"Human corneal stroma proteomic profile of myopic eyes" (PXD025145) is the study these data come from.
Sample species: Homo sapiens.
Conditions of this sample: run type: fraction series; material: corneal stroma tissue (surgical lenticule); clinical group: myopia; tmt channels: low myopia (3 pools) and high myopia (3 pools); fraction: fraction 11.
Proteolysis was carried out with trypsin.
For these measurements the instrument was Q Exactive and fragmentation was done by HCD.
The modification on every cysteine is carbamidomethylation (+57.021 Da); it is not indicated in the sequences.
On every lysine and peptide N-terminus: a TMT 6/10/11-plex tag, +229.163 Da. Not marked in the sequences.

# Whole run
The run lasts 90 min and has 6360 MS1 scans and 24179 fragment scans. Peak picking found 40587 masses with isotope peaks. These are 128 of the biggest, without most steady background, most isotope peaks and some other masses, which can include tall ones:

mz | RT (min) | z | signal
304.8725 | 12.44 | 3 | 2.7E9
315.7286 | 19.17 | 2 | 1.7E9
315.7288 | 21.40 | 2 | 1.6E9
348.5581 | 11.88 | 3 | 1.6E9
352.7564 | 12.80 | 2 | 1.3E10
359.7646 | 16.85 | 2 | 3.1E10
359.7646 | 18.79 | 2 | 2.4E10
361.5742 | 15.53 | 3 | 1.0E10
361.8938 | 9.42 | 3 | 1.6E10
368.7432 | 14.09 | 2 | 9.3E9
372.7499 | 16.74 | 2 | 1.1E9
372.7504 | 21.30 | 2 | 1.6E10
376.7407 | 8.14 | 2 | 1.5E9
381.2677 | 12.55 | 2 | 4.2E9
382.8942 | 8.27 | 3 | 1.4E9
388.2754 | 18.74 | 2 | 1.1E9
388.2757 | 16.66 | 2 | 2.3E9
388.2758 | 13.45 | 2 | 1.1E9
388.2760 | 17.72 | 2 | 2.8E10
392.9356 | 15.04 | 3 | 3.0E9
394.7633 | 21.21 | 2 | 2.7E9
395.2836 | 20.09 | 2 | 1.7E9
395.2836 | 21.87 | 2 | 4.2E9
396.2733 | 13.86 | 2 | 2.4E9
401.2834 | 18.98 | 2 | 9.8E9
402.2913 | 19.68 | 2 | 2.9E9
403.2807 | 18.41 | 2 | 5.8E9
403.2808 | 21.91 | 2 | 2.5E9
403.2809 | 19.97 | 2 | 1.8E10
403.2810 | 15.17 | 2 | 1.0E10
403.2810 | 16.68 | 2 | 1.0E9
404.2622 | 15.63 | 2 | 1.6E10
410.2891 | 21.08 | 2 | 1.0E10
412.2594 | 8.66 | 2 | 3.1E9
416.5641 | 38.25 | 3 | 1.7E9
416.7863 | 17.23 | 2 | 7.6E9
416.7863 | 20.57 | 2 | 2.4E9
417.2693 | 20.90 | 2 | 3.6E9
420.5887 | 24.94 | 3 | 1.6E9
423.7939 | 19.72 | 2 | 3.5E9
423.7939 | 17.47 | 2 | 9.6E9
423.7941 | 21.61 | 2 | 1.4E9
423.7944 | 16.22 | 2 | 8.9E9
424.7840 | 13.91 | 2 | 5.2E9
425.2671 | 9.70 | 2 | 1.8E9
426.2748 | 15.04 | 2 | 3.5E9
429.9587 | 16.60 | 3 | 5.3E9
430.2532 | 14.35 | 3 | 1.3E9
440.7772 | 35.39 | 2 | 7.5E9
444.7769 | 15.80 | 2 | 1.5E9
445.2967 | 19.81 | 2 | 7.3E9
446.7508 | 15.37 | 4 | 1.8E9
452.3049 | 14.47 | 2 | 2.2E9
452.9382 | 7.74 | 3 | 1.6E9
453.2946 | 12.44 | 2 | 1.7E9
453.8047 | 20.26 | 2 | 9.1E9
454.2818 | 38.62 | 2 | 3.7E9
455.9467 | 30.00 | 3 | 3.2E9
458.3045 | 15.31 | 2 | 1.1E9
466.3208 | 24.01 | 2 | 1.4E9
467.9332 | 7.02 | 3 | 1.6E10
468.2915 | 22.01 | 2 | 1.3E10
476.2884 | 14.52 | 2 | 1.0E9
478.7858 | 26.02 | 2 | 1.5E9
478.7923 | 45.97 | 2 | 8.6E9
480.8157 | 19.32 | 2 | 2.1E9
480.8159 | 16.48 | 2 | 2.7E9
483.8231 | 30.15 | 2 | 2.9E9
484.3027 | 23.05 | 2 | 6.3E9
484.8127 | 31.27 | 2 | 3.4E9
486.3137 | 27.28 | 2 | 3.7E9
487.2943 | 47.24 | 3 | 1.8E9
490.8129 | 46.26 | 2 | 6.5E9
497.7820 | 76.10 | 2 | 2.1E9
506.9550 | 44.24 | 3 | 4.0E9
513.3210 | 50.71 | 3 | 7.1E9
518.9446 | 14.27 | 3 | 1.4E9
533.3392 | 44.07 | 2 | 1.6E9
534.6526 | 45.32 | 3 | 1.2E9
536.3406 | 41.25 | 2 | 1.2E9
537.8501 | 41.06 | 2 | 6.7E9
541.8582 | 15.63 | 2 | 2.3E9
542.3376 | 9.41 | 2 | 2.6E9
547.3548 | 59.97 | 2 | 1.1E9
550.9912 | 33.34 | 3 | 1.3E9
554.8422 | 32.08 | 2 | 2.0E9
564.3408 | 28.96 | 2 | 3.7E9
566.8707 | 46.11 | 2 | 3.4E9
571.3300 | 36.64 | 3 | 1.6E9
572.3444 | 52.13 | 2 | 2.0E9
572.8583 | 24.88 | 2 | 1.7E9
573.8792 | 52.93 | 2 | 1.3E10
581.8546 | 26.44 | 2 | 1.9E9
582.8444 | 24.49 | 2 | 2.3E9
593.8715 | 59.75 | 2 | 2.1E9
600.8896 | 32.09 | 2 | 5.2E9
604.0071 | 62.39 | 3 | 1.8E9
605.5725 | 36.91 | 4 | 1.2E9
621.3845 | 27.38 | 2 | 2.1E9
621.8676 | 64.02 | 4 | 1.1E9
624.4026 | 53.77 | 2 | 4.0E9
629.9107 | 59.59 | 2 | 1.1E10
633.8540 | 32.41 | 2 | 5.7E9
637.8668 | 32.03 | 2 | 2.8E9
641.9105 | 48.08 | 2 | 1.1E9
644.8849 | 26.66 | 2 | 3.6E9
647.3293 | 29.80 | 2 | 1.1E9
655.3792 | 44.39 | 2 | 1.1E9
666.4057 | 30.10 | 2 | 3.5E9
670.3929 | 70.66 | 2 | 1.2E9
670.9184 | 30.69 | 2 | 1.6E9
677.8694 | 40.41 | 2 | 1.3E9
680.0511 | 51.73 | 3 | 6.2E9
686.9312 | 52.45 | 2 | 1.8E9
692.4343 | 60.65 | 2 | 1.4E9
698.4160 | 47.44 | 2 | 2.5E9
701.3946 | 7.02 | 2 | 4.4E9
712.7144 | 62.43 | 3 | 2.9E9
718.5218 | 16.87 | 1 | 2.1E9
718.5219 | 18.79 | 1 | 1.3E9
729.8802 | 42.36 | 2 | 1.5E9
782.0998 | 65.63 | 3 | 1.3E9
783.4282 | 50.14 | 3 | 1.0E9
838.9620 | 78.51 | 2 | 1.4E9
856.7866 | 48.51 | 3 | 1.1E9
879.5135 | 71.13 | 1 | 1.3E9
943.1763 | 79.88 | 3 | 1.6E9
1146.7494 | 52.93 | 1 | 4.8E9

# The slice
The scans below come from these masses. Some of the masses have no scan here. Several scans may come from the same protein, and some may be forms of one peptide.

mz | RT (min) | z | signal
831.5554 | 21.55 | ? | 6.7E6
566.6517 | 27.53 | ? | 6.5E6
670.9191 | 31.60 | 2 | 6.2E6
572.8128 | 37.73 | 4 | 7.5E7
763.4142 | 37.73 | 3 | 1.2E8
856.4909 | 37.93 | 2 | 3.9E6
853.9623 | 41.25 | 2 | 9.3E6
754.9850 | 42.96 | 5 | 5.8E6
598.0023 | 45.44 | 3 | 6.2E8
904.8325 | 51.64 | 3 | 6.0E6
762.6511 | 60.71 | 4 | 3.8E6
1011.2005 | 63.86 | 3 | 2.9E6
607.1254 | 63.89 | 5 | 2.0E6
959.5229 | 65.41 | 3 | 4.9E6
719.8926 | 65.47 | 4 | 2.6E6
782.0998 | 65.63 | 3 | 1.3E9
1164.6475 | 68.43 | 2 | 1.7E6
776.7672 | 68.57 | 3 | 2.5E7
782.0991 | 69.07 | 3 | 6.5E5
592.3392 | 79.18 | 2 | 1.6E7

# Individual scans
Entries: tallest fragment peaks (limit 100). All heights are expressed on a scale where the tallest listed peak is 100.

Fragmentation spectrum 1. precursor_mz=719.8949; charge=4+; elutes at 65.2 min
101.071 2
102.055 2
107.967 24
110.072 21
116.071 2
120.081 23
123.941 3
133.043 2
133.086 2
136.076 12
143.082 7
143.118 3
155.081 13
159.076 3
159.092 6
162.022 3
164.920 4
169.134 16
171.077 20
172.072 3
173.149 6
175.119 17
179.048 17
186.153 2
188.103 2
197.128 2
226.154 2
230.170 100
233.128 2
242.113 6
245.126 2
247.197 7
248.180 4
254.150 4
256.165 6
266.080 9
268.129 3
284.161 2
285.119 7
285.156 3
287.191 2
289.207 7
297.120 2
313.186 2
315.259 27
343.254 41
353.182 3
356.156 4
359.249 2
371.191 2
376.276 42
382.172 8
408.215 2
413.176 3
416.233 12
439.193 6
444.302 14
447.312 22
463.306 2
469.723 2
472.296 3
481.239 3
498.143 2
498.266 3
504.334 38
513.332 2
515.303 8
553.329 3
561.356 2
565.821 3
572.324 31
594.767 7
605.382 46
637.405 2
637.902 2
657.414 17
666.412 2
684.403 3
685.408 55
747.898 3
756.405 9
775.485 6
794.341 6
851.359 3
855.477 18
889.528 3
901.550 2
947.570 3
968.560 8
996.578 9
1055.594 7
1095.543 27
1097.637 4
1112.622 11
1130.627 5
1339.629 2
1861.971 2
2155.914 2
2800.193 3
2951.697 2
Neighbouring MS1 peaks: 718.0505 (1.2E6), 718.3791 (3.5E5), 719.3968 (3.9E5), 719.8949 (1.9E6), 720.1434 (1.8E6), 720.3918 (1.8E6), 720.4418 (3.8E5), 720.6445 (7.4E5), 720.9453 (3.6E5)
Putative peptide: GEVGLP[+15.9949]GLSGPVGPP[+15.9949]GNP[+15.9949]GANGLTGAK
Confidence: medium
From: Collagen alpha-2(I) chain (COL1A2, P08123), if the peptide is right
Interpreted peaks: 376.276 (y1 +K), 447.312 (y2 +A), 504.334 (y3 +G), 605.382 (y4 +T), 775.485 (y6 +GL), 889.528 (y7 +N), 1130.627 (y10 +P[+15.9949]GA), 565.821 (y10++), 756.405 (y14++), 287.191 (b1 +G), 416.233 (b2 +E), 515.303 (b3 +V), 572.324 (b4 +G), 685.408 (b5 +L), 855.477 (b7 +P[+15.9949]G), 968.560 (b8 +L), 1055.594 (b9 +S), 1112.622 (b10 +G), 359.249 (y1-NH3), 657.414 (a5), 242.113 (internal-SGP), 254.150 (internal-GPV), 268.129 (internal-GPP[+15.9949]), 284.161 (internal-GLP[+15.9949]), 285.119 (internal-P[+15.9949]GN), 285.156 (internal-NGL), 356.156 (internal-NP[+15.9949]GA), 371.191 (internal-P[+15.9949]GLS), 382.172 (internal-PP[+15.9949]GN), 413.176 (internal-P[+15.9949]GANG), 102.055 (imm(E)), 230.170 (tag ion)

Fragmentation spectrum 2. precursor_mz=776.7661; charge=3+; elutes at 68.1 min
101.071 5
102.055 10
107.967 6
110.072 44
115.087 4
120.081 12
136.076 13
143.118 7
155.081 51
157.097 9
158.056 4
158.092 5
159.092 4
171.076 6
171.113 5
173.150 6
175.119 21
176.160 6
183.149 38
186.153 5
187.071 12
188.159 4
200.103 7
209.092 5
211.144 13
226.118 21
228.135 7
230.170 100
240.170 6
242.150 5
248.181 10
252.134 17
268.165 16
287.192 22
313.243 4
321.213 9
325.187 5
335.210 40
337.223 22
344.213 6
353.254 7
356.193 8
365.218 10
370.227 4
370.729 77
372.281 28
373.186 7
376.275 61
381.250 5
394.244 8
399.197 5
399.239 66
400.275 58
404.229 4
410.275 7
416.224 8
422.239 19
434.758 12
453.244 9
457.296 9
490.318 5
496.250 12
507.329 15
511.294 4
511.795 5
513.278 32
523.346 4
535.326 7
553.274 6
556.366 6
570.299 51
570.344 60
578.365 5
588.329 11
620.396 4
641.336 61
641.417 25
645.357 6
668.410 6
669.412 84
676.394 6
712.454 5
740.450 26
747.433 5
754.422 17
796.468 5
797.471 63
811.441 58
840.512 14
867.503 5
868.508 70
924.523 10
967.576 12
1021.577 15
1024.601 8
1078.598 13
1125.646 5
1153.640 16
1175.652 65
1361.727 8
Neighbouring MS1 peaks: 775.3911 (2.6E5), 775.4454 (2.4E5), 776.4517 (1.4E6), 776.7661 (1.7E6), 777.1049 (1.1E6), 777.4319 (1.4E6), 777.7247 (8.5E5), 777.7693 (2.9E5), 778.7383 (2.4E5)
Putative peptide: GLP[+15.9949]GVAGAVGEPGPLGIAGPP[+15.9949]GAR
Confidence: medium
From: Collagen alpha-2(I) chain (COL1A2, P08123), if the peptide is right
Interpreted peaks: 175.119 (y1 +R), 416.224 (y4 +P[+15.9949]GA), 513.278 (y5 +P), 570.299 (y6 +G), 641.336 (y7 +A), 754.422 (y8 +I), 811.441 (y9 +G), 924.523 (y10 +L), 1021.577 (y11 +P), 511.294 (y11++), 1078.598 (y12 +G), 1175.652 (y13 +P), 588.329 (y13++), 1361.727 (y15 +GE), 287.192 (b1 +G), 400.275 (b2 +L), 570.344 (b4 +P[+15.9949]G), 669.412 (b5 +V), 740.450 (b6 +A), 797.471 (b7 +G), 868.508 (b8 +A), 967.576 (b9 +V), 1024.601 (b10 +G), 1153.640 (b11 +E), 158.092 (y1-NH3), 399.197 (y4-NH3), 200.103 (y4-NH3++), 496.250 (y5-NH3), 553.274 (y6-NH3), 372.281 (a2), 641.417 (a5), 712.454 (a6), 840.512 (a8), 1125.646 (a11), 143.118 (internal-VA-CO), 155.081 (internal-PG), 157.097 (internal-GV), 171.076 (internal-P[+15.9949]G), 171.113 (internal-VA), 183.149 (internal-PL-CO), 187.071 (internal-GE), 211.144 (internal-PL), 226.118 (internal-AGP), 228.135 (internal-GVA), 242.150 (internal-GIA), 252.134 (internal-PGP), 268.165 (internal-GPL), 325.187 (internal-GPLG), 365.218 (internal-PGPL), 381.250 (internal-PLGI), 422.239 (internal-PGPLG), 535.326 (internal-PGPLGI), 102.055 (imm(E)), 230.170 (tag ion), 511.795 (y11++ iso1)

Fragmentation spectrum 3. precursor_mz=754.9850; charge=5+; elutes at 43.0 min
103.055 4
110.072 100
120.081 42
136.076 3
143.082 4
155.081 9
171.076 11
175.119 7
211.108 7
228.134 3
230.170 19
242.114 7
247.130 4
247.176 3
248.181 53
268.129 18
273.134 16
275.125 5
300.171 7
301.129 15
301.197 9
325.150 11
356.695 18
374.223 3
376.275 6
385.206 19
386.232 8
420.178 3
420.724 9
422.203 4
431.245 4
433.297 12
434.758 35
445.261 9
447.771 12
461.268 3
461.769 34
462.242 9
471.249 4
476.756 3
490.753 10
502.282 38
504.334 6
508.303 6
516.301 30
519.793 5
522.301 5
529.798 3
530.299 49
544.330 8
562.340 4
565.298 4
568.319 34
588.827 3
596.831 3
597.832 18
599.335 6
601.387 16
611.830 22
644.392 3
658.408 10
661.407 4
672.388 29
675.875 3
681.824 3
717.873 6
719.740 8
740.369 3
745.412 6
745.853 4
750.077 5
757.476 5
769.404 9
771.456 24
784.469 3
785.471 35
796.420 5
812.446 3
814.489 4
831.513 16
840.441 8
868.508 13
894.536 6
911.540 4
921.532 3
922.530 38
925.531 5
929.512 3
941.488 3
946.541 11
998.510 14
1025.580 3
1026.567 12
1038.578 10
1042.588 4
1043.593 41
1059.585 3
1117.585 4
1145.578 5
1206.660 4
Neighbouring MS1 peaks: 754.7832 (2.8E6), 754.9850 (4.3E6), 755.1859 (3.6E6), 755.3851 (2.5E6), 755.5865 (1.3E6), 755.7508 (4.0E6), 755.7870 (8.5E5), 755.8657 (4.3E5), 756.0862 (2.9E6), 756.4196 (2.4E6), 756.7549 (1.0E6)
Putative peptide: GDGGPP[+15.9949]GMTGFPGAAGRTGPPGPSGISGPP[+15.9949]GPP[+15.9949]GPAGK
Confidence: very low
Other contenders: GDGGPPGMTGFP[+15.9949]GAAGRTGPPGPSGISGPP[+15.9949]GPP[+15.9949]GPAGK [very low]; GDGGPPGMTGFPGAAGRTGPP[+15.9949]GPSGISGPP[+15.9949]GPP[+15.9949]GPAGK [very low]; GDGGPPGM[+15.9949]TGFPGAAGRTGPPGPSGISGPP[+15.9949]GPP[+15.9949]GPAGK [very low]
From: Collagen alpha-2(I) chain (COL1A2, P08123), if the peptide is right
Interpreted peaks (best match): 376.275 (y1 +K), 433.297 (y2 +G), 504.334 (y3 +A), 601.387 (y4 +P), 301.197 (y4++), 658.408 (y5 +G), 771.456 (y6 +P[+15.9949]), 386.232 (y6++), 868.508 (y7 +P), 434.758 (y7++), 925.531 (y8 +G), 1038.578 (y9 +P[+15.9949]), 519.793 (y9++), 568.319 (y10++ +P), 596.831 (y11++ +G), 374.223 (a2), 431.245 (a3), 242.114 (internal-GPS), 268.129 (internal-GPP[+15.9949]), 325.150 (internal-GGPP[+15.9949]), 120.081 (imm(F)), 230.170 (tag ion)

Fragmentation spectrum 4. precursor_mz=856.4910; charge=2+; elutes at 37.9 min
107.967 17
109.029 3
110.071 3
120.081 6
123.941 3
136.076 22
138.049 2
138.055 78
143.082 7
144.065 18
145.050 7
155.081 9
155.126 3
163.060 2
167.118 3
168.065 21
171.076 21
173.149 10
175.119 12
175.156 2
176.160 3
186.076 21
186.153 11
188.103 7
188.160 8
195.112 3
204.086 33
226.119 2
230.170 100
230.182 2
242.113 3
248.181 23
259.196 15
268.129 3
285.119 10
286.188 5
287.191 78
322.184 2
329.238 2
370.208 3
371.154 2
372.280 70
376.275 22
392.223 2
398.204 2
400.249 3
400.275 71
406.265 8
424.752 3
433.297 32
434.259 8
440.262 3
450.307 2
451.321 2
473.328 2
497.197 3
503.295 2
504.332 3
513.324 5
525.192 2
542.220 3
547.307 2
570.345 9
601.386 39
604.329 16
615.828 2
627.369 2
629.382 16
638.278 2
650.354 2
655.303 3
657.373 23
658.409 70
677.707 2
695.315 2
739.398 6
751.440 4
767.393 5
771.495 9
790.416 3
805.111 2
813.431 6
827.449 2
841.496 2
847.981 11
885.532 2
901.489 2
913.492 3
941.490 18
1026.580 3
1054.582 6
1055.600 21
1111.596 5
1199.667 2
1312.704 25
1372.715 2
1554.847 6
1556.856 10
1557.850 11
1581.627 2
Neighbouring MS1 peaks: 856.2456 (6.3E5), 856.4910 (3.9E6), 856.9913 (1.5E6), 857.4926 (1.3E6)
Putative peptide: GLP[+15.9949]GSP[+15.9949]GNIGPAGK
Confidence: medium
From: Collagen alpha-2(I) chain (COL1A2, P08123), if the peptide is right
Interpreted peaks: 376.275 (y1 +K), 433.297 (y2 +G), 504.332 (y3 +A), 601.386 (y4 +P), 658.409 (y5 +G), 771.495 (y6 +I), 885.532 (y7 +N), 1055.600 (y9 +P[+15.9949]G), 1199.667 (y11 +GS), 1312.704 (y12 +P[+15.9949]), 287.191 (b1 +G), 400.275 (b2 +L), 513.324 (b3 +P[+15.9949]), 570.345 (b4 +G), 657.373 (b5 +S), 827.449 (b7 +P[+15.9949]G), 941.490 (b8 +N), 1054.582 (b9 +I), 1111.596 (b10 +G), 259.196 (a1), 372.280 (a2), 629.382 (a5), 913.492 (a8), 1026.580 (a9), 847.981 (p-NH3++), 143.082 (internal-P[+15.9949]G-CO), 155.081 (internal-GP), 171.076 (internal-P[+15.9949]G), 226.119 (internal-GPA), 285.119 (internal-P[+15.9949]GN), 371.154 (internal-P[+15.9949]GSP[+15.9949]), 398.204 (internal-P[+15.9949]GNI), 542.220 (internal-P[+15.9949]GSP[+15.9949]GN), 230.170 (tag ion)

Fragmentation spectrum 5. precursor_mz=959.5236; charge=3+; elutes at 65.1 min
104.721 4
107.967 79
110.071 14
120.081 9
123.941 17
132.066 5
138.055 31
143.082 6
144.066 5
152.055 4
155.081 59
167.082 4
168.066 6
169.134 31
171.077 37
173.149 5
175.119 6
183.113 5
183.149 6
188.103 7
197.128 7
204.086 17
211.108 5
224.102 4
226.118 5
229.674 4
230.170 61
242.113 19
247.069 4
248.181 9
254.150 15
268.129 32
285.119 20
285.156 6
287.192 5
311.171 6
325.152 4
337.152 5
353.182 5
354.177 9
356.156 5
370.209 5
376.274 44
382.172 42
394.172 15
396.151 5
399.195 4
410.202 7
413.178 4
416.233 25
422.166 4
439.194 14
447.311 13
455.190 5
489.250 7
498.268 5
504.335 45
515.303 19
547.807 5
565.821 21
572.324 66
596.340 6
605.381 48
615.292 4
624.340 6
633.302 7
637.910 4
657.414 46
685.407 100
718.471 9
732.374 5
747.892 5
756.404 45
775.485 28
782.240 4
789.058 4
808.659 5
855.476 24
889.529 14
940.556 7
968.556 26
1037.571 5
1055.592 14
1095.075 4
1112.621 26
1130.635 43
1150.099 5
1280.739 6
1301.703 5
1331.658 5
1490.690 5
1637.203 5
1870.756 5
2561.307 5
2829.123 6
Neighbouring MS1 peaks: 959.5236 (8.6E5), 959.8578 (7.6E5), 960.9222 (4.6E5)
Putative peptide: GEVGLP[+15.9949]GLSGPVGPP[+15.9949]GNP[+15.9949]GANGLTGAK
Confidence: medium
From: Collagen alpha-2(I) chain (COL1A2, P08123), if the peptide is right
Interpreted peaks: 376.274 (y1 +K), 447.311 (y2 +A), 504.335 (y3 +G), 605.381 (y4 +T), 718.471 (y5 +L), 775.485 (y6 +G), 889.529 (y7 +N), 1130.635 (y10 +P[+15.9949]GA), 565.821 (y10++), 1301.703 (y12 +GN), 756.404 (y14++ +PP[+15.9949]), 287.192 (b1 +G), 416.233 (b2 +E), 515.303 (b3 +V), 572.324 (b4 +G), 685.407 (b5 +L), 855.476 (b7 +P[+15.9949]G), 968.556 (b8 +L), 1055.592 (b9 +S), 1112.621 (b10 +G), 747.892 (y14-NH3++), 657.414 (a5), 143.082 (internal-P[+15.9949]G-CO), 155.081 (internal-GP), 169.134 (internal-PV-CO), 171.077 (internal-P[+15.9949]G), 183.113 (internal-PP[+15.9949]-CO), 197.128 (internal-PV), 211.108 (internal-PP[+15.9949]), 224.102 (internal-SGP-H2O), 242.113 (internal-SGP), 254.150 (internal-GPV), 268.129 (internal-GPP[+15.9949]), 285.119 (internal-P[+15.9949]GN), 285.156 (internal-NGL), 311.171 (internal-GPVG), 325.152 (internal-GPP[+15.9949]G), 356.156 (internal-NP[+15.9949]GA), 382.172 (internal-PP[+15.9949]GN), 413.178 (internal-P[+15.9949]GANG), 455.190 (internal-P[+15.9949]GNP[+15.9949]G), 230.170 (tag ion)

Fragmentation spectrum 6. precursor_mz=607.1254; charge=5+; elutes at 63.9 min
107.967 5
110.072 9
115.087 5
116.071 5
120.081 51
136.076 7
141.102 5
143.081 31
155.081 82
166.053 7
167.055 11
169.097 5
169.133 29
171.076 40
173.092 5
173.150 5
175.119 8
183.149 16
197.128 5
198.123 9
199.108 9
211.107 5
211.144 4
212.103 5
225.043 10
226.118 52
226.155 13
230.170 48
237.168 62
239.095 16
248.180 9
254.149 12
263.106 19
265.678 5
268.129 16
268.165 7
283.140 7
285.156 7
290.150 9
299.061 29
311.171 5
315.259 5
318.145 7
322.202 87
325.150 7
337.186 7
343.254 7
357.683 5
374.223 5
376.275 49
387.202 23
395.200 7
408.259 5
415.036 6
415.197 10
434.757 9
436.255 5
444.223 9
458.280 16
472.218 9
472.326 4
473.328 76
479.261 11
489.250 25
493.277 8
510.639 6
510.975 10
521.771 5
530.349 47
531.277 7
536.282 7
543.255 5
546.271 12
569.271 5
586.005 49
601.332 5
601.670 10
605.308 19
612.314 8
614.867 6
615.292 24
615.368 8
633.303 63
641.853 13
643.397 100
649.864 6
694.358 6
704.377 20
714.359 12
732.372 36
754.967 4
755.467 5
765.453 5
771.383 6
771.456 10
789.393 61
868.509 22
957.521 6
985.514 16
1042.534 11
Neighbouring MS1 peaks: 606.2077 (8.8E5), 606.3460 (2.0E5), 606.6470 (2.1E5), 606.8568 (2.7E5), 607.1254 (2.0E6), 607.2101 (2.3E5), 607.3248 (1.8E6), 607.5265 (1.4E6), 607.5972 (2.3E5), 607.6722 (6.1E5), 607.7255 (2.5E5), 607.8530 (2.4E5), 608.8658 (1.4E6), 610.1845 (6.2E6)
Putative peptide: GSDGSVGPVGPAGPIGSAGPP[+15.9949]GFPGAP[+15.9949]GPK
Confidence: medium
From: Collagen alpha-2(I) chain (COL1A2, P08123), if the peptide is right
Interpreted peaks: 376.275 (y1 +K), 473.328 (y2 +P), 237.168 (y2++), 530.349 (y3 +G), 265.678 (y3++), 643.397 (y4 +P[+15.9949]), 322.202 (y4++), 771.456 (y6 +GA), 868.509 (y7 +P), 434.757 (y7++), 641.853 (y11++), 374.223 (b2 +GS), 489.250 (b3 +D), 546.271 (b4 +G), 633.303 (b5 +S), 732.372 (b6 +V), 789.393 (b7 +G), 985.514 (b9 +PV), 1042.534 (b10 +G), 615.292 (b5-H2O), 714.359 (b6-H2O), 771.383 (b7-H2O), 605.308 (a5), 704.377 (a6), 957.521 (a9), 141.102 (internal-PA-CO), 143.081 (internal-P[+15.9949]G-CO), 155.081 (internal-GP), 169.097 (internal-PA), 169.133 (internal-PV-CO), 171.076 (internal-P[+15.9949]G), 183.149 (internal-PI-CO), 197.128 (internal-PV), 211.107 (internal-PP[+15.9949]), 211.144 (internal-PI), 226.118 (internal-GPA), 254.149 (internal-VGP), 268.129 (internal-GPP[+15.9949]), 268.165 (internal-GPI), 283.140 (internal-GPAG), 311.171 (internal-GPVG), 318.145 (internal-P[+15.9949]GF), 325.150 (internal-GPP[+15.9949]G), 415.197 (internal-PP[+15.9949]GF), 436.255 (internal-PAGPI), 472.218 (internal-P[+15.9949]GFPG), 479.261 (internal-PVGPAG), 493.277 (internal-PAGPIG), 543.255 (internal-P[+15.9949]GFPGA), 569.271 (internal-PP[+15.9949]GFPG), 120.081 (imm(F)), 230.170 (tag ion)

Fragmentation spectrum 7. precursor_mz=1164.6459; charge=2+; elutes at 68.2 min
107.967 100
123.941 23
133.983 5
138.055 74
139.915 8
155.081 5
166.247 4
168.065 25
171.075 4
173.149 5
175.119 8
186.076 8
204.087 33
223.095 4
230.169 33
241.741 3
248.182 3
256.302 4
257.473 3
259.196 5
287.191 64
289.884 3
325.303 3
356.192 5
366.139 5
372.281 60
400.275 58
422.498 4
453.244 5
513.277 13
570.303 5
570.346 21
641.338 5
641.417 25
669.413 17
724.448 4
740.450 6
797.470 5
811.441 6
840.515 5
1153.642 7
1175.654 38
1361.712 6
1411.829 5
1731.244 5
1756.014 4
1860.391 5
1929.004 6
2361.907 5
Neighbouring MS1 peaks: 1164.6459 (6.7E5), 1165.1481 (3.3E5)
Putative peptide: GLP[+15.9949]GVAGAVGEPGPLGIAGPP[+15.9949]GAR
Confidence: medium
From: Collagen alpha-2(I) chain (COL1A2, P08123), if the peptide is right
Interpreted peaks: 175.119 (y1 +R), 513.277 (y5), 570.303 (y6 +G), 641.338 (y7 +A), 811.441 (y9 +GI), 1175.654 (y13), 1361.712 (y15 +GE), 1929.004 (y22), 287.191 (b1 +G), 400.275 (b2 +L), 570.346 (b4 +P[+15.9949]G), 669.413 (b5 +V), 740.450 (b6 +A), 797.470 (b7 +G), 1153.642 (b11), 259.196 (a1), 372.281 (a2), 641.417 (a5), 155.081 (internal-PG), 171.075 (internal-P[+15.9949]G), 230.169 (tag ion)

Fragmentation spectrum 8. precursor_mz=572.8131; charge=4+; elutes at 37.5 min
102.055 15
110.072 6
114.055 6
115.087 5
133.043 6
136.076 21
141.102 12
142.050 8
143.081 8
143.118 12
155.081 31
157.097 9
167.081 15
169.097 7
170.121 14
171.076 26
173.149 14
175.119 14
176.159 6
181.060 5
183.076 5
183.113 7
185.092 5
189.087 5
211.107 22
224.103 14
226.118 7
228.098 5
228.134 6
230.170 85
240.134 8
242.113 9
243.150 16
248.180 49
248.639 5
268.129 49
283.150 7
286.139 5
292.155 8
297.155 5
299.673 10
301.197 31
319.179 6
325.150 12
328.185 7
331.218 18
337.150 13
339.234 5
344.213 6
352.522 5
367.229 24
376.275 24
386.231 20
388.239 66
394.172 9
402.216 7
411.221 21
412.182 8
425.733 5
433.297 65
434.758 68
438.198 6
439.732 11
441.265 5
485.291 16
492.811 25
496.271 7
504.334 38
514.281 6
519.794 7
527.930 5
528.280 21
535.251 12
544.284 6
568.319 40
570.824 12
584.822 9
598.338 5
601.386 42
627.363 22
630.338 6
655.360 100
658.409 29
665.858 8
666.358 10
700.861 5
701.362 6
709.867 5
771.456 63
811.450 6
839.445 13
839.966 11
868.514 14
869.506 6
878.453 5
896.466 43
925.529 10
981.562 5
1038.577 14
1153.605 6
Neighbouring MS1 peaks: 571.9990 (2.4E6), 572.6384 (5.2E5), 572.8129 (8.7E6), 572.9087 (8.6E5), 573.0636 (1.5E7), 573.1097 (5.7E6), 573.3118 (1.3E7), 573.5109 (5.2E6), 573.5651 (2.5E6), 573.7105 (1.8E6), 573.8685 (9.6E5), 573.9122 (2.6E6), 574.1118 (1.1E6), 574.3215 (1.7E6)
Putative peptide: TGPP[+15.9949]GPSGISGPP[+15.9949]GPP[+15.9949]GPAGK
Confidence: fairly high
From: Collagen alpha-2(I) chain (COL1A2, P08123)
Interpreted peaks: 376.275 (y1 +K), 433.297 (y2 +G), 504.334 (y3 +A), 601.386 (y4 +P), 301.197 (y4++), 658.409 (y5 +G), 771.456 (y6 +P[+15.9949]), 386.231 (y6++), 868.514 (y7 +P), 434.758 (y7++), 925.529 (y8 +G), 1038.577 (y9 +P[+15.9949]), 519.794 (y9++), 568.319 (y10++ +P), 331.218 (b1 +T), 388.239 (b2 +G), 485.291 (b3 +P), 598.338 (b4 +P[+15.9949]), 655.360 (b5 +G), 839.445 (b7 +PS), 896.466 (b8 +G), 1153.605 (b11 +ISG), 878.453 (b8-H2O), 627.363 (a5), 811.450 (a7), 141.102 (internal-PA-CO), 143.081 (internal-P[+15.9949]G-CO), 155.081 (internal-GP), 157.097 (internal-PS-CO), 167.081 (internal-PS-H2O), 169.097 (internal-PA), 171.076 (internal-P[+15.9949]G), 183.113 (internal-PP[+15.9949]-CO), 185.092 (internal-PS), 211.107 (internal-PP[+15.9949]), 224.103 (internal-GPS-H2O), 226.118 (internal-GPA), 242.113 (internal-GPS), 268.129 (internal-GPP[+15.9949]), 325.150 (internal-GPP[+15.9949]G), 412.182 (internal-P[+15.9949]GPSG), 438.198 (internal-P[+15.9949]GPP[+15.9949]G), 535.251 (internal-PP[+15.9949]GPP[+15.9949]G), 230.170 (tag ion)

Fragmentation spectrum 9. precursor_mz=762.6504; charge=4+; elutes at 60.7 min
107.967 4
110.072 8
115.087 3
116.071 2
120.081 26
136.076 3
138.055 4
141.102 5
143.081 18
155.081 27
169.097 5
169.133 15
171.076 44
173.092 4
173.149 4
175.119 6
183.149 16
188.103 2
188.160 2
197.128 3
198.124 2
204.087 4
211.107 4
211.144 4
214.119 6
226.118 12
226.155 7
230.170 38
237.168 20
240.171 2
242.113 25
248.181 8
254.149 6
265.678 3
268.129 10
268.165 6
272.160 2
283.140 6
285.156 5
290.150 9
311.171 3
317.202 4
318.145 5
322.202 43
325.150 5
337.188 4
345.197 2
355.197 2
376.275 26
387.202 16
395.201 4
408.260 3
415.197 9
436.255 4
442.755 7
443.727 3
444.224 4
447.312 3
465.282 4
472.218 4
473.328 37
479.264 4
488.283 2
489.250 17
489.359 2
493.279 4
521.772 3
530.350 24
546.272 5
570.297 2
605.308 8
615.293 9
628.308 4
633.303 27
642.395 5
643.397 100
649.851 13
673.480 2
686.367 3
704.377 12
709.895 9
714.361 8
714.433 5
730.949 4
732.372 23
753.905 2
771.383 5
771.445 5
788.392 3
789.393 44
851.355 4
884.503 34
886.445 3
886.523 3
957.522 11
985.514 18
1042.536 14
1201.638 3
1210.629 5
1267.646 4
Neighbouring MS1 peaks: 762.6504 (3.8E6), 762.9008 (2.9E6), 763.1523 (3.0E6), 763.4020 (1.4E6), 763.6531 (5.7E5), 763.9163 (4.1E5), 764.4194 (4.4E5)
Putative peptide: GSDGSVGPVGPAGPIGSAGPP[+15.9949]GFP[+15.9949]GAP[+15.9949]GPK
Confidence: medium
From: Collagen alpha-2(I) chain (COL1A2, P08123), if the peptide is right
Interpreted peaks: 376.275 (y1 +K), 473.328 (y2 +P), 237.168 (y2++), 530.350 (y3 +G), 265.678 (y3++), 643.397 (y4 +P[+15.9949]), 322.202 (y4++), 714.433 (y5 +A), 884.503 (y7 +P[+15.9949]G), 442.755 (y7++), 1201.638 (y10 +P[+15.9949]GF), 649.851 (y11++ +P), 489.250 (b3 +GSD), 546.272 (b4 +G), 633.303 (b5 +S), 732.372 (b6 +V), 789.393 (b7 +G), 886.445 (b8 +P), 985.514 (b9 +V), 1042.536 (b10 +G), 1210.629 (b12 +PA), 1267.646 (b13 +G), 615.293 (b5-H2O), 714.361 (b6-H2O), 771.383 (b7-H2O), 605.308 (a5), 704.377 (a6), 957.522 (a9), 141.102 (internal-PA-CO), 143.081 (internal-P[+15.9949]G-CO), 155.081 (internal-GP), 169.097 (internal-PA), 169.133 (internal-PV-CO), 171.076 (internal-P[+15.9949]G), 183.149 (internal-PI-CO), 197.128 (internal-PV), 211.107 (internal-PP[+15.9949]), 211.144 (internal-PI), 226.118 (internal-GPA), 242.113 (internal-P[+15.9949]GA), 254.149 (internal-VGP), 268.129 (internal-GPP[+15.9949]), 268.165 (internal-GPI), 283.140 (internal-GPAG), 311.171 (internal-GPVG), 318.145 (internal-P[+15.9949]GF), 325.150 (internal-GPP[+15.9949]G), 355.197 (internal-PIGS), 415.197 (internal-PP[+15.9949]GF), 436.255 (internal-PAGPI), 479.264 (internal-PVGPAG), 493.279 (internal-PAGPIG), 120.081 (imm(F)), 230.170 (tag ion)

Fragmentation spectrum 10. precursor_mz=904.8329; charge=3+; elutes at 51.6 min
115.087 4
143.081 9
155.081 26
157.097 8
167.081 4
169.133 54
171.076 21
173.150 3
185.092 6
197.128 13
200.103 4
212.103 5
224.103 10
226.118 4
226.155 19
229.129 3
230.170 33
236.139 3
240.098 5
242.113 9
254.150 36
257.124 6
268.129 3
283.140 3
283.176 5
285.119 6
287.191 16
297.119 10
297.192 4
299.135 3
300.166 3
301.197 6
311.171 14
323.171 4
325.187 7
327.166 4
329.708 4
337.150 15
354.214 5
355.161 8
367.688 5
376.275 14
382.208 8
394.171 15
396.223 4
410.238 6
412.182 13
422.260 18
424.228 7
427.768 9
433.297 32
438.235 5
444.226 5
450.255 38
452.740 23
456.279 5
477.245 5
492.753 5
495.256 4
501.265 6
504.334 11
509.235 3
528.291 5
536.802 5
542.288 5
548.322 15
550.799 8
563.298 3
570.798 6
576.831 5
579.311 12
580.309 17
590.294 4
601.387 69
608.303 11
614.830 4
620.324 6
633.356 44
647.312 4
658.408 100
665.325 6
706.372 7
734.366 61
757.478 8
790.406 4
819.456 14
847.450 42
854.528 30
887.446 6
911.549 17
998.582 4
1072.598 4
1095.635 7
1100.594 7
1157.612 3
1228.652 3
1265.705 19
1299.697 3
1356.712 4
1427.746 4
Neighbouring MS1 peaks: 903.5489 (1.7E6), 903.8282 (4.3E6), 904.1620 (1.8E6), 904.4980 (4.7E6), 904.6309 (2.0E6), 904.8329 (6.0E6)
Putative peptide: GYPGNIGPVGAAGAPGPHGPVGPAGK picked at isotope +2
Confidence: fairly high
From: Collagen alpha-2(I) chain (COL1A2, P08123)
Interpreted peaks: 376.275 (y1 +K), 433.297 (y2 +G), 504.334 (y3 +A), 601.387 (y4 +P), 301.197 (y4++), 658.408 (y5 +G), 329.708 (y5++), 757.478 (y6 +V), 854.528 (y7 +P), 427.768 (y7++), 911.549 (y8 +G), 456.279 (y8++), 287.191 (b1 +G), 450.255 (b2 +Y), 422.260 (a2), 200.103 (internal-GAA), 226.118 (internal-GAP), 254.150 (internal-GPV), 257.124 (internal-GAAG), 283.140 (internal-GAPG), 311.171 (internal-GPVG), 323.171 (internal-APGP), 325.187 (internal-PVGA), 382.208 (internal-PGNI), 396.223 (internal-PVGAA), 230.170 (tag ion)

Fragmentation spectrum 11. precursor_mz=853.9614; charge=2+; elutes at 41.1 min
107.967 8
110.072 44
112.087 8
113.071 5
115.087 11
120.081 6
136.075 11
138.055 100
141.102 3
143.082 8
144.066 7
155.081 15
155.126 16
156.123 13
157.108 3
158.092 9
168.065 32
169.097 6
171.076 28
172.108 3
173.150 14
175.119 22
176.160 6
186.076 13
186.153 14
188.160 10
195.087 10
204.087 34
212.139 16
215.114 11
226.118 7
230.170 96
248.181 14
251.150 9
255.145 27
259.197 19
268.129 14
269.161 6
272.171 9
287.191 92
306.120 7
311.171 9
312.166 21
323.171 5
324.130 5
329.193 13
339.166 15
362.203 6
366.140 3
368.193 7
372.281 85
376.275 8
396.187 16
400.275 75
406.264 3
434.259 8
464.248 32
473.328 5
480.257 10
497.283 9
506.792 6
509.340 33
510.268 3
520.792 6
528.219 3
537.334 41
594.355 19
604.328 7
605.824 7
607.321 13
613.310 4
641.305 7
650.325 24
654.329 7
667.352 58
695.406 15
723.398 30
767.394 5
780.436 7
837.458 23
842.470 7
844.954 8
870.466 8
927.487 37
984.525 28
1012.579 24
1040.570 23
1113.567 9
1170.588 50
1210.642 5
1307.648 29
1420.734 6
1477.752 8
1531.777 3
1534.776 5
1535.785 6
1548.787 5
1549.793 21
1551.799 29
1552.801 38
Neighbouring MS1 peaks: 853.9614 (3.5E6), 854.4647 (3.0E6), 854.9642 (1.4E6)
Putative peptide: GLHGEFGLP[+15.9949]GPAGPR
Confidence: medium
From: Collagen alpha-2(I) chain (COL1A2, P08123), if the peptide is right
Interpreted peaks: 175.119 (y1 +R), 272.171 (y2 +P), 329.193 (y3 +G), 497.283 (y5 +PA), 667.352 (y7 +P[+15.9949]G), 780.436 (y8 +L), 837.458 (y9 +G), 984.525 (y10 +F), 1113.567 (y11 +E), 1170.588 (y12 +G), 1307.648 (y13 +H), 654.329 (y13++), 1420.734 (y14 +L), 287.191 (b1 +G), 400.275 (b2 +L), 537.334 (b3 +H), 594.355 (b4 +G), 723.398 (b5 +E), 870.466 (b6 +F), 927.487 (b7 +G), 464.248 (b7++), 1040.570 (b8 +L), 520.792 (b8++), 1210.642 (b10 +P[+15.9949]G), 605.824 (b10++), 157.108 (y1-H2O), 158.092 (y1-NH3), 255.145 (y2-NH3), 312.166 (y3-NH3), 480.257 (y5-NH3), 650.325 (y7-NH3), 259.197 (a1), 372.281 (a2), 509.340 (a3), 695.406 (a5), 842.470 (a6), 1012.579 (a8), 844.954 (p-H2O++), 141.102 (internal-PA-CO), 143.082 (internal-P[+15.9949]G-CO), 155.081 (internal-GP), 169.097 (internal-PA), 171.076 (internal-P[+15.9949]G), 195.087 (internal-HG), 226.118 (internal-GPA), 251.150 (internal-LH), 268.129 (internal-P[+15.9949]GP), 306.120 (internal-HGE-H2O), 323.171 (internal-PAGP), 324.130 (internal-HGE), 339.166 (internal-P[+15.9949]GPA), 396.187 (internal-P[+15.9949]GPAG), 110.072 (imm(H)), 112.087 (imm(R-NH3)), 120.081 (imm(F)), 230.170 (tag ion)

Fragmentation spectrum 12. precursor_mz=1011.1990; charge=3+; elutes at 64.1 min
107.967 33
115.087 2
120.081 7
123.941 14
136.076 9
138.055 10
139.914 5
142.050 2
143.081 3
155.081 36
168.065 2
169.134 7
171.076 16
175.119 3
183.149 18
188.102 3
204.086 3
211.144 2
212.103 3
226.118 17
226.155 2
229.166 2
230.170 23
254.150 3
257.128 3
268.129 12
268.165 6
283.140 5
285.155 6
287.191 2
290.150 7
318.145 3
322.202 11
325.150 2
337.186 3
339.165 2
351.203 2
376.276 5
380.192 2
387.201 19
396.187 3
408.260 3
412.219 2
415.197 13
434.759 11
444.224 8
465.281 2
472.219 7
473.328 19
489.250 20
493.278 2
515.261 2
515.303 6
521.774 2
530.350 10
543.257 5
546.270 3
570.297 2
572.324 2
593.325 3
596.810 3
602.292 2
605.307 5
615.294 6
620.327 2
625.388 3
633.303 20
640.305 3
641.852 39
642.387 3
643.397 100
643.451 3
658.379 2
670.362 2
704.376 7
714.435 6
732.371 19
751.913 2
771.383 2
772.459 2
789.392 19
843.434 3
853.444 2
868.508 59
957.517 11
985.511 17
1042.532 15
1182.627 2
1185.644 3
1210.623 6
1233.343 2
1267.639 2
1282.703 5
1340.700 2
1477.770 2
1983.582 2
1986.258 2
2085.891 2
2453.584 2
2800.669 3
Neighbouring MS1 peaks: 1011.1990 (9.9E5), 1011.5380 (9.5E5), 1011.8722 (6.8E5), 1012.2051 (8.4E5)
Putative peptide: GSDGSVGPVGPAGPIGSAGPP[+15.9949]GFPGAP[+15.9949]GPK
Confidence: medium
From: Collagen alpha-2(I) chain (COL1A2, P08123), if the peptide is right
Interpreted peaks: 376.276 (y1 +K), 473.328 (y2 +P), 530.350 (y3 +G), 643.397 (y4 +P[+15.9949]), 322.202 (y4++), 714.435 (y5 +A), 868.508 (y7 +PG), 434.759 (y7++), 1185.644 (y10 +P[+15.9949]GF), 593.325 (y10++), 1282.703 (y11 +P), 641.852 (y11++), 670.362 (y12++ +G), 287.191 (b1 +G), 489.250 (b3 +SD), 546.270 (b4 +G), 633.303 (b5 +S), 732.371 (b6 +V), 789.392 (b7 +G), 985.511 (b9 +PV), 1042.532 (b10 +G), 1210.623 (b12 +PA), 1267.639 (b13 +G), 1477.770 (b15 +PI), 625.388 (y4-H2O), 615.294 (b5-H2O), 771.383 (b7-H2O), 605.307 (a5), 704.376 (a6), 957.517 (a9), 1182.627 (a12), 143.081 (internal-P[+15.9949]G-CO), 155.081 (internal-GP), 171.076 (internal-P[+15.9949]G), 183.149 (internal-PI-CO), 211.144 (internal-PI), 226.118 (internal-GPA), 254.150 (internal-VGP), 268.129 (internal-GPP[+15.9949]), 268.165 (internal-GPI), 283.140 (internal-GPAG), 318.145 (internal-P[+15.9949]GF), 325.150 (internal-GPP[+15.9949]G), 339.165 (internal-AGPP[+15.9949]), 351.203 (internal-PVGP), 396.187 (internal-PGAP[+15.9949]G), 415.197 (internal-PP[+15.9949]GF), 472.219 (internal-P[+15.9949]GFPG), 493.278 (internal-PAGPIG), 543.257 (internal-P[+15.9949]GFPGA), 120.081 (imm(F)), 230.170 (tag ion)

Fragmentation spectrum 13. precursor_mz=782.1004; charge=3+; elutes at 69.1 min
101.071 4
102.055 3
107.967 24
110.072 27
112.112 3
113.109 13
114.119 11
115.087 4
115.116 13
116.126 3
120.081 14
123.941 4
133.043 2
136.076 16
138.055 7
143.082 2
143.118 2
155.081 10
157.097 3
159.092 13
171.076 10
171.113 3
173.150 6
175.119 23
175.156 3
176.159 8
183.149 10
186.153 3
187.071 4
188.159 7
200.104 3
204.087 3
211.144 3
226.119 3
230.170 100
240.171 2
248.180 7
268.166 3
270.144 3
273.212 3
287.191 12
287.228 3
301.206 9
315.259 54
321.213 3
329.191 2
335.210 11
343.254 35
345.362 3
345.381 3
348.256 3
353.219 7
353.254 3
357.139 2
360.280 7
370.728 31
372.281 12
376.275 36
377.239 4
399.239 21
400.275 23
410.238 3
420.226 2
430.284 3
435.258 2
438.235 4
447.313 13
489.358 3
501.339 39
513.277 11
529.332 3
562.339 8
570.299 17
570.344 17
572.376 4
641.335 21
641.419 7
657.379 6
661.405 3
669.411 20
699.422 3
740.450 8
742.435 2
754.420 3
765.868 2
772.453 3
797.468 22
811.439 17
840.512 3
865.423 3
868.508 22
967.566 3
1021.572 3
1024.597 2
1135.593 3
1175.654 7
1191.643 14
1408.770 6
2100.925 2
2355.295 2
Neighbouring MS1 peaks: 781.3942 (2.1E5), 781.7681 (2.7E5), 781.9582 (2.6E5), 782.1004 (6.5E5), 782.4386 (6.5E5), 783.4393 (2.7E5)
Putative peptide: GLP[+15.9949]GVAGAVGEP[+15.9949]GPLGIAGPP[+15.9949]GAR
Confidence: medium
From: Collagen alpha-2(I) chain (COL1A2, P08123), if the peptide is right
Interpreted peaks: 175.119 (y1 +R), 513.277 (y5), 570.299 (y6 +G), 641.335 (y7 +A), 754.420 (y8 +I), 811.439 (y9 +G), 1021.572 (y11 +PL), 1191.643 (y13 +P[+15.9949]G), 287.191 (b1 +G), 400.275 (b2 +L), 570.344 (b4 +P[+15.9949]G), 669.411 (b5 +V), 740.450 (b6 +A), 797.468 (b7 +G), 868.508 (b8 +A), 1024.597 (b10 +VG), 200.104 (y4-NH3++), 372.281 (a2), 641.419 (a5), 840.512 (a8), 226.119 (internal-AGP), 268.166 (internal-GPL), 270.144 (internal-P[+15.9949]GV), 357.139 (internal-GEP[+15.9949]G), 438.235 (internal-P[+15.9949]GPLG), 102.055 (imm(E)), 230.170 (tag ion)

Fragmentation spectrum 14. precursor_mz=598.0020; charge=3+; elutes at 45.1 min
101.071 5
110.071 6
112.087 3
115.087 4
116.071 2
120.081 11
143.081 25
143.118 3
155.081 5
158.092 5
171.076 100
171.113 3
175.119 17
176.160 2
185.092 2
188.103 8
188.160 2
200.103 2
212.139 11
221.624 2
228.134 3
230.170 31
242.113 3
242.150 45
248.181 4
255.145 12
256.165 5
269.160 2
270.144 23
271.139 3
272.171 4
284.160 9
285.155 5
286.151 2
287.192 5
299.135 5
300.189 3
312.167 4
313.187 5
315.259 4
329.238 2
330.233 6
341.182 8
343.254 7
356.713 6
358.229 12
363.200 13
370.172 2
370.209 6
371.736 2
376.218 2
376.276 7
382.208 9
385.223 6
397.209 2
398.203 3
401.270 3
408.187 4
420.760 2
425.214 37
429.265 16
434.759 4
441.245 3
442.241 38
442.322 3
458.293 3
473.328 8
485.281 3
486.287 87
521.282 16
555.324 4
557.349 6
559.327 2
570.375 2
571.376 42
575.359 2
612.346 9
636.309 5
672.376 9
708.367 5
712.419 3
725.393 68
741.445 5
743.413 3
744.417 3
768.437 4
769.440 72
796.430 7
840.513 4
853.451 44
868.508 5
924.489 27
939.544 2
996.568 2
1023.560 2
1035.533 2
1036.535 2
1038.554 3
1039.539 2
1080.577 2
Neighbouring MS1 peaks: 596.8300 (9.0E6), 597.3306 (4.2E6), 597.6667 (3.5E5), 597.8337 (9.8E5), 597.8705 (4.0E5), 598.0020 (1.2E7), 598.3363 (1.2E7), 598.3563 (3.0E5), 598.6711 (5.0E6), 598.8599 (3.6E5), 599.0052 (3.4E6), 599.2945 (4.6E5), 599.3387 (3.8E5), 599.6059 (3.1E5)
Putative peptide: GAAGLP[+15.9949]GVAGAP[+15.9949]GLP[+15.9949]GPR
Confidence: medium
From: Collagen alpha-2(I) chain (COL1A2, P08123), if the peptide is right
Interpreted peaks: 175.119 (y1 +R), 272.171 (y2 +P), 442.241 (y4 +P[+15.9949]G), 221.624 (y4++), 555.324 (y5 +L), 612.346 (y6 +G), 725.393 (y7 +P[+15.9949]), 363.200 (y7++), 796.430 (y8 +A), 853.451 (y9 +G), 924.489 (y10 +A), 1023.560 (y11 +V), 1080.577 (y12 +G), 287.192 (b1 +G), 358.229 (b2 +A), 429.265 (b3 +A), 486.287 (b4 +G), 712.419 (b6 +LP[+15.9949]), 769.440 (b7 +G), 868.508 (b8 +V), 939.544 (b9 +A), 996.568 (b10 +G), 158.092 (y1-NH3), 255.145 (y2-NH3), 312.167 (y3-NH3), 425.214 (y4-NH3), 708.367 (y7-NH3), 330.233 (a2), 401.270 (a3), 458.293 (a4), 741.445 (a7), 840.513 (a8), 115.087 (internal-AA-CO), 143.081 (internal-AA), 143.118 (internal-GL-CO), 155.081 (internal-GP), 171.076 (internal-P[+15.9949]G), 171.113 (internal-GL), 185.092 (internal-AP[+15.9949]), 200.103 (internal-AAG), 228.134 (internal-GVA), 242.113 (internal-GAP[+15.9949]), 242.150 (internal-AGL), 270.144 (internal-P[+15.9949]GV), 284.160 (internal-GLP[+15.9949]), 285.155 (internal-GVAG), 299.135 (internal-GAP[+15.9949]G), 313.187 (internal-AAGL), 341.182 (internal-GLP[+15.9949]G), 397.209 (internal-P[+15.9949]GLP[+15.9949]), 398.203 (internal-P[+15.9949]GVAG), 112.087 (imm(R-NH3)), 230.170 (tag ion)

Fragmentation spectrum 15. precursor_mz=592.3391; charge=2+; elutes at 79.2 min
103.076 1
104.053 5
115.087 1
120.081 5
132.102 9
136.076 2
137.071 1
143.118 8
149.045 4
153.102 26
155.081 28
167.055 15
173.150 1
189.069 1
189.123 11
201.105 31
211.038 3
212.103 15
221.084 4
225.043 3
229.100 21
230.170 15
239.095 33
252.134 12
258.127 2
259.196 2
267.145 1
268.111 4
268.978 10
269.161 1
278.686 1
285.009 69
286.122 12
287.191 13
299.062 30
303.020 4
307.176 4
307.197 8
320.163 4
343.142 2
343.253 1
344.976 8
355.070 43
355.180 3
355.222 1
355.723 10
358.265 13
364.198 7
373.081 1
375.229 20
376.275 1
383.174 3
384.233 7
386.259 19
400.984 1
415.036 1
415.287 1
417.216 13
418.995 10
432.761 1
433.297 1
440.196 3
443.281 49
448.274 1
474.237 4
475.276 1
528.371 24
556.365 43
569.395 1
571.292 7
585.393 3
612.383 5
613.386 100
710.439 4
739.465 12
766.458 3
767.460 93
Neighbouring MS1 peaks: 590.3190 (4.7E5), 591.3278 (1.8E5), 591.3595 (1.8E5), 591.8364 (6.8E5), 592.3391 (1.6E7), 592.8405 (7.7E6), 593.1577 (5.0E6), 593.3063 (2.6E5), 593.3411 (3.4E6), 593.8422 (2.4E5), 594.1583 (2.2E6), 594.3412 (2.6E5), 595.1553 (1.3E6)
Putative peptide: GVGLGPGPMGL
Confidence: high
From: Collagen alpha-2(I) chain (COL1A2, P08123)
Interpreted peaks: 132.102 (y1 +L), 189.123 (y2 +G), 320.163 (y3 +M), 417.216 (y4 +P), 474.237 (y5 +G), 571.292 (y6 +P), 287.191 (b1 +G), 386.259 (b2 +V), 443.281 (b3 +G), 556.365 (b4 +L), 613.386 (b5 +G), 710.439 (b6 +P), 767.460 (b7 +G), 259.196 (a1), 358.265 (a2), 415.287 (a3), 528.371 (a4), 585.393 (a5), 739.465 (a7), 155.081 (internal-GP), 189.069 (internal-MG), 201.105 (internal-PM-CO), 212.103 (internal-GPG), 229.100 (internal-PM), 252.134 (internal-PGP), 286.122 (internal-GPM), 343.142 (internal-GPMG), 383.174 (internal-PGPM), 440.196 (internal-PGPMG), 104.053 (imm(M)), 230.170 (tag ion)

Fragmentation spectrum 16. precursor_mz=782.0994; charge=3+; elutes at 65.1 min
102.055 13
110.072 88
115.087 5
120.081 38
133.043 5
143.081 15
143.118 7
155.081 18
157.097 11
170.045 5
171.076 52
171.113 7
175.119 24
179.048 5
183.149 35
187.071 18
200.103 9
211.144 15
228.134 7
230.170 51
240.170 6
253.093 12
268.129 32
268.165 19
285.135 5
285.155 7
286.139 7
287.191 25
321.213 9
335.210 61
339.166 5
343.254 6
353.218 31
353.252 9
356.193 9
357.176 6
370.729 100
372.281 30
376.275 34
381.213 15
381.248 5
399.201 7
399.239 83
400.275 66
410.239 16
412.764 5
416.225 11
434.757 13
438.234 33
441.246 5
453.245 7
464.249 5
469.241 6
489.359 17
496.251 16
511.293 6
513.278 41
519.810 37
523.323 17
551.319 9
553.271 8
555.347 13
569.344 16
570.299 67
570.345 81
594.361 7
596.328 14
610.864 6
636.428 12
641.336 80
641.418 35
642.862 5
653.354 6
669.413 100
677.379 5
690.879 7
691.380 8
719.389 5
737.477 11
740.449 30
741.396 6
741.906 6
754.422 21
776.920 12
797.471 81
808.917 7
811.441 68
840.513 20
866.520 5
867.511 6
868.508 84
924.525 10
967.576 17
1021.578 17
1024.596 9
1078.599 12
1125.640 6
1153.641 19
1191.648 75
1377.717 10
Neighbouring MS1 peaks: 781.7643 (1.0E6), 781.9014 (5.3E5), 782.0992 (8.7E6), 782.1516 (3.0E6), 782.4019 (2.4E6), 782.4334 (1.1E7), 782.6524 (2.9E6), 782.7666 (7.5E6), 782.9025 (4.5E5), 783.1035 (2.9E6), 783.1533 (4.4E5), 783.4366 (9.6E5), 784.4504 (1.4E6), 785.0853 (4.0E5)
Putative peptide: GLP[+15.9949]GVAGAVGEP[+15.9949]GPLGIAGPP[+15.9949]GAR
Confidence: medium
From: Collagen alpha-2(I) chain (COL1A2, P08123), if the peptide is right
Interpreted peaks: 175.119 (y1 +R), 416.225 (y4 +P[+15.9949]GA), 513.278 (y5 +P), 570.299 (y6 +G), 641.336 (y7 +A), 754.422 (y8 +I), 811.441 (y9 +G), 924.525 (y10 +L), 1021.578 (y11 +P), 511.293 (y11++), 1078.599 (y12 +G), 1191.648 (y13 +P[+15.9949]), 596.328 (y13++), 1377.717 (y15 +GE), 287.191 (b1 +G), 400.275 (b2 +L), 570.345 (b4 +P[+15.9949]G), 669.413 (b5 +V), 740.449 (b6 +A), 797.471 (b7 +G), 868.508 (b8 +A), 967.576 (b9 +V), 1024.596 (b10 +G), 1153.641 (b11 +E), 399.201 (y4-NH3), 200.103 (y4-NH3++), 496.251 (y5-NH3), 553.271 (y6-NH3), 372.281 (a2), 641.418 (a5), 840.513 (a8), 1125.640 (a11), 143.081 (internal-P[+15.9949]G-CO), 143.118 (internal-VA-CO), 155.081 (internal-GP), 157.097 (internal-GV), 171.076 (internal-P[+15.9949]G), 171.113 (internal-VA), 183.149 (internal-PL-CO), 187.071 (internal-GE), 211.144 (internal-PL), 228.134 (internal-GVA), 268.129 (internal-P[+15.9949]GP), 268.165 (internal-GPL), 285.155 (internal-GVAG), 286.139 (internal-VGE), 339.166 (internal-AGPP[+15.9949]), 357.176 (internal-AVGE), 381.213 (internal-P[+15.9949]GPL), 381.248 (internal-PLGI), 438.234 (internal-P[+15.9949]GPLG), 469.241 (internal-P[+15.9949]GVAGA), 551.319 (internal-P[+15.9949]GPLGI), 102.055 (imm(E)), 230.170 (tag ion)

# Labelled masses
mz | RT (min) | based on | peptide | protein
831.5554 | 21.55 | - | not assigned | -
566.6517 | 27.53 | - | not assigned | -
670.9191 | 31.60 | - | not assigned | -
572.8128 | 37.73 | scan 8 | TGPP[+15.9949]GPSGISGPP[+15.9949]GPP[+15.9949]GPAGK | COL1A2
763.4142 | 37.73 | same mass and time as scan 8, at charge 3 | TGPP[+15.9949]GPSGISGPP[+15.9949]GPP[+15.9949]GPAGK | COL1A2
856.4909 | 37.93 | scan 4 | GLP[+15.9949]GSP[+15.9949]GNIGPAGK (uncertain) | COL1A2, if the peptide is right
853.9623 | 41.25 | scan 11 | GLHGEFGLP[+15.9949]GPAGPR (uncertain) | COL1A2, if the peptide is right
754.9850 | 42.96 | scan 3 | GDGGPP[+15.9949]GMTGFPGAAGRTGPPGPSGISGPP[+15.9949]GPP[+15.9949]GPAGK (only a guess) | COL1A2, if the peptide is right
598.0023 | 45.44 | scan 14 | GAAGLP[+15.9949]GVAGAP[+15.9949]GLP[+15.9949]GPR (uncertain) | COL1A2, if the peptide is right
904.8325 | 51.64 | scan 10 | GYPGNIGPVGAAGAPGPHGPVGPAGK picked at isotope +2 | COL1A2
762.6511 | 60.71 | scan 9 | GSDGSVGPVGPAGPIGSAGPP[+15.9949]GFP[+15.9949]GAP[+15.9949]GPK (uncertain) | COL1A2, if the peptide is right
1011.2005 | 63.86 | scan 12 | GSDGSVGPVGPAGPIGSAGPP[+15.9949]GFPGAP[+15.9949]GPK (uncertain) | COL1A2, if the peptide is right
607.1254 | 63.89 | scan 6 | GSDGSVGPVGPAGPIGSAGPP[+15.9949]GFPGAP[+15.9949]GPK (uncertain) | COL1A2, if the peptide is right
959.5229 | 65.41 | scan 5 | GEVGLP[+15.9949]GLSGPVGPP[+15.9949]GNP[+15.9949]GANGLTGAK (uncertain) | COL1A2, if the peptide is right
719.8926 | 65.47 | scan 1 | GEVGLP[+15.9949]GLSGPVGPP[+15.9949]GNP[+15.9949]GANGLTGAK (uncertain) | COL1A2, if the peptide is right
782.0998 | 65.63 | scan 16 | GLP[+15.9949]GVAGAVGEP[+15.9949]GPLGIAGPP[+15.9949]GAR (uncertain) | COL1A2, if the peptide is right
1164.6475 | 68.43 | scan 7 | GLP[+15.9949]GVAGAVGEPGPLGIAGPP[+15.9949]GAR (uncertain) | COL1A2, if the peptide is right
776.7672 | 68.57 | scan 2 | GLP[+15.9949]GVAGAVGEPGPLGIAGPP[+15.9949]GAR (uncertain) | COL1A2, if the peptide is right
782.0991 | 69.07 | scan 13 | GLP[+15.9949]GVAGAVGEP[+15.9949]GPLGIAGPP[+15.9949]GAR (uncertain) | COL1A2, if the peptide is right
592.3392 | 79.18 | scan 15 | GVGLGPGPMGL | COL1A2

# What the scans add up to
- Scans 8, 10 and 15: 3 peptides of Collagen alpha-2(I) chain (COL1A2, P08123). These scans cover residues 85-95, 795-815 and 949-974 of its 1366 residues. Scans 1, 2, 3, 4, 5, 6, 7, 9, 11, 12, 13, 14 and 16 may belong here too.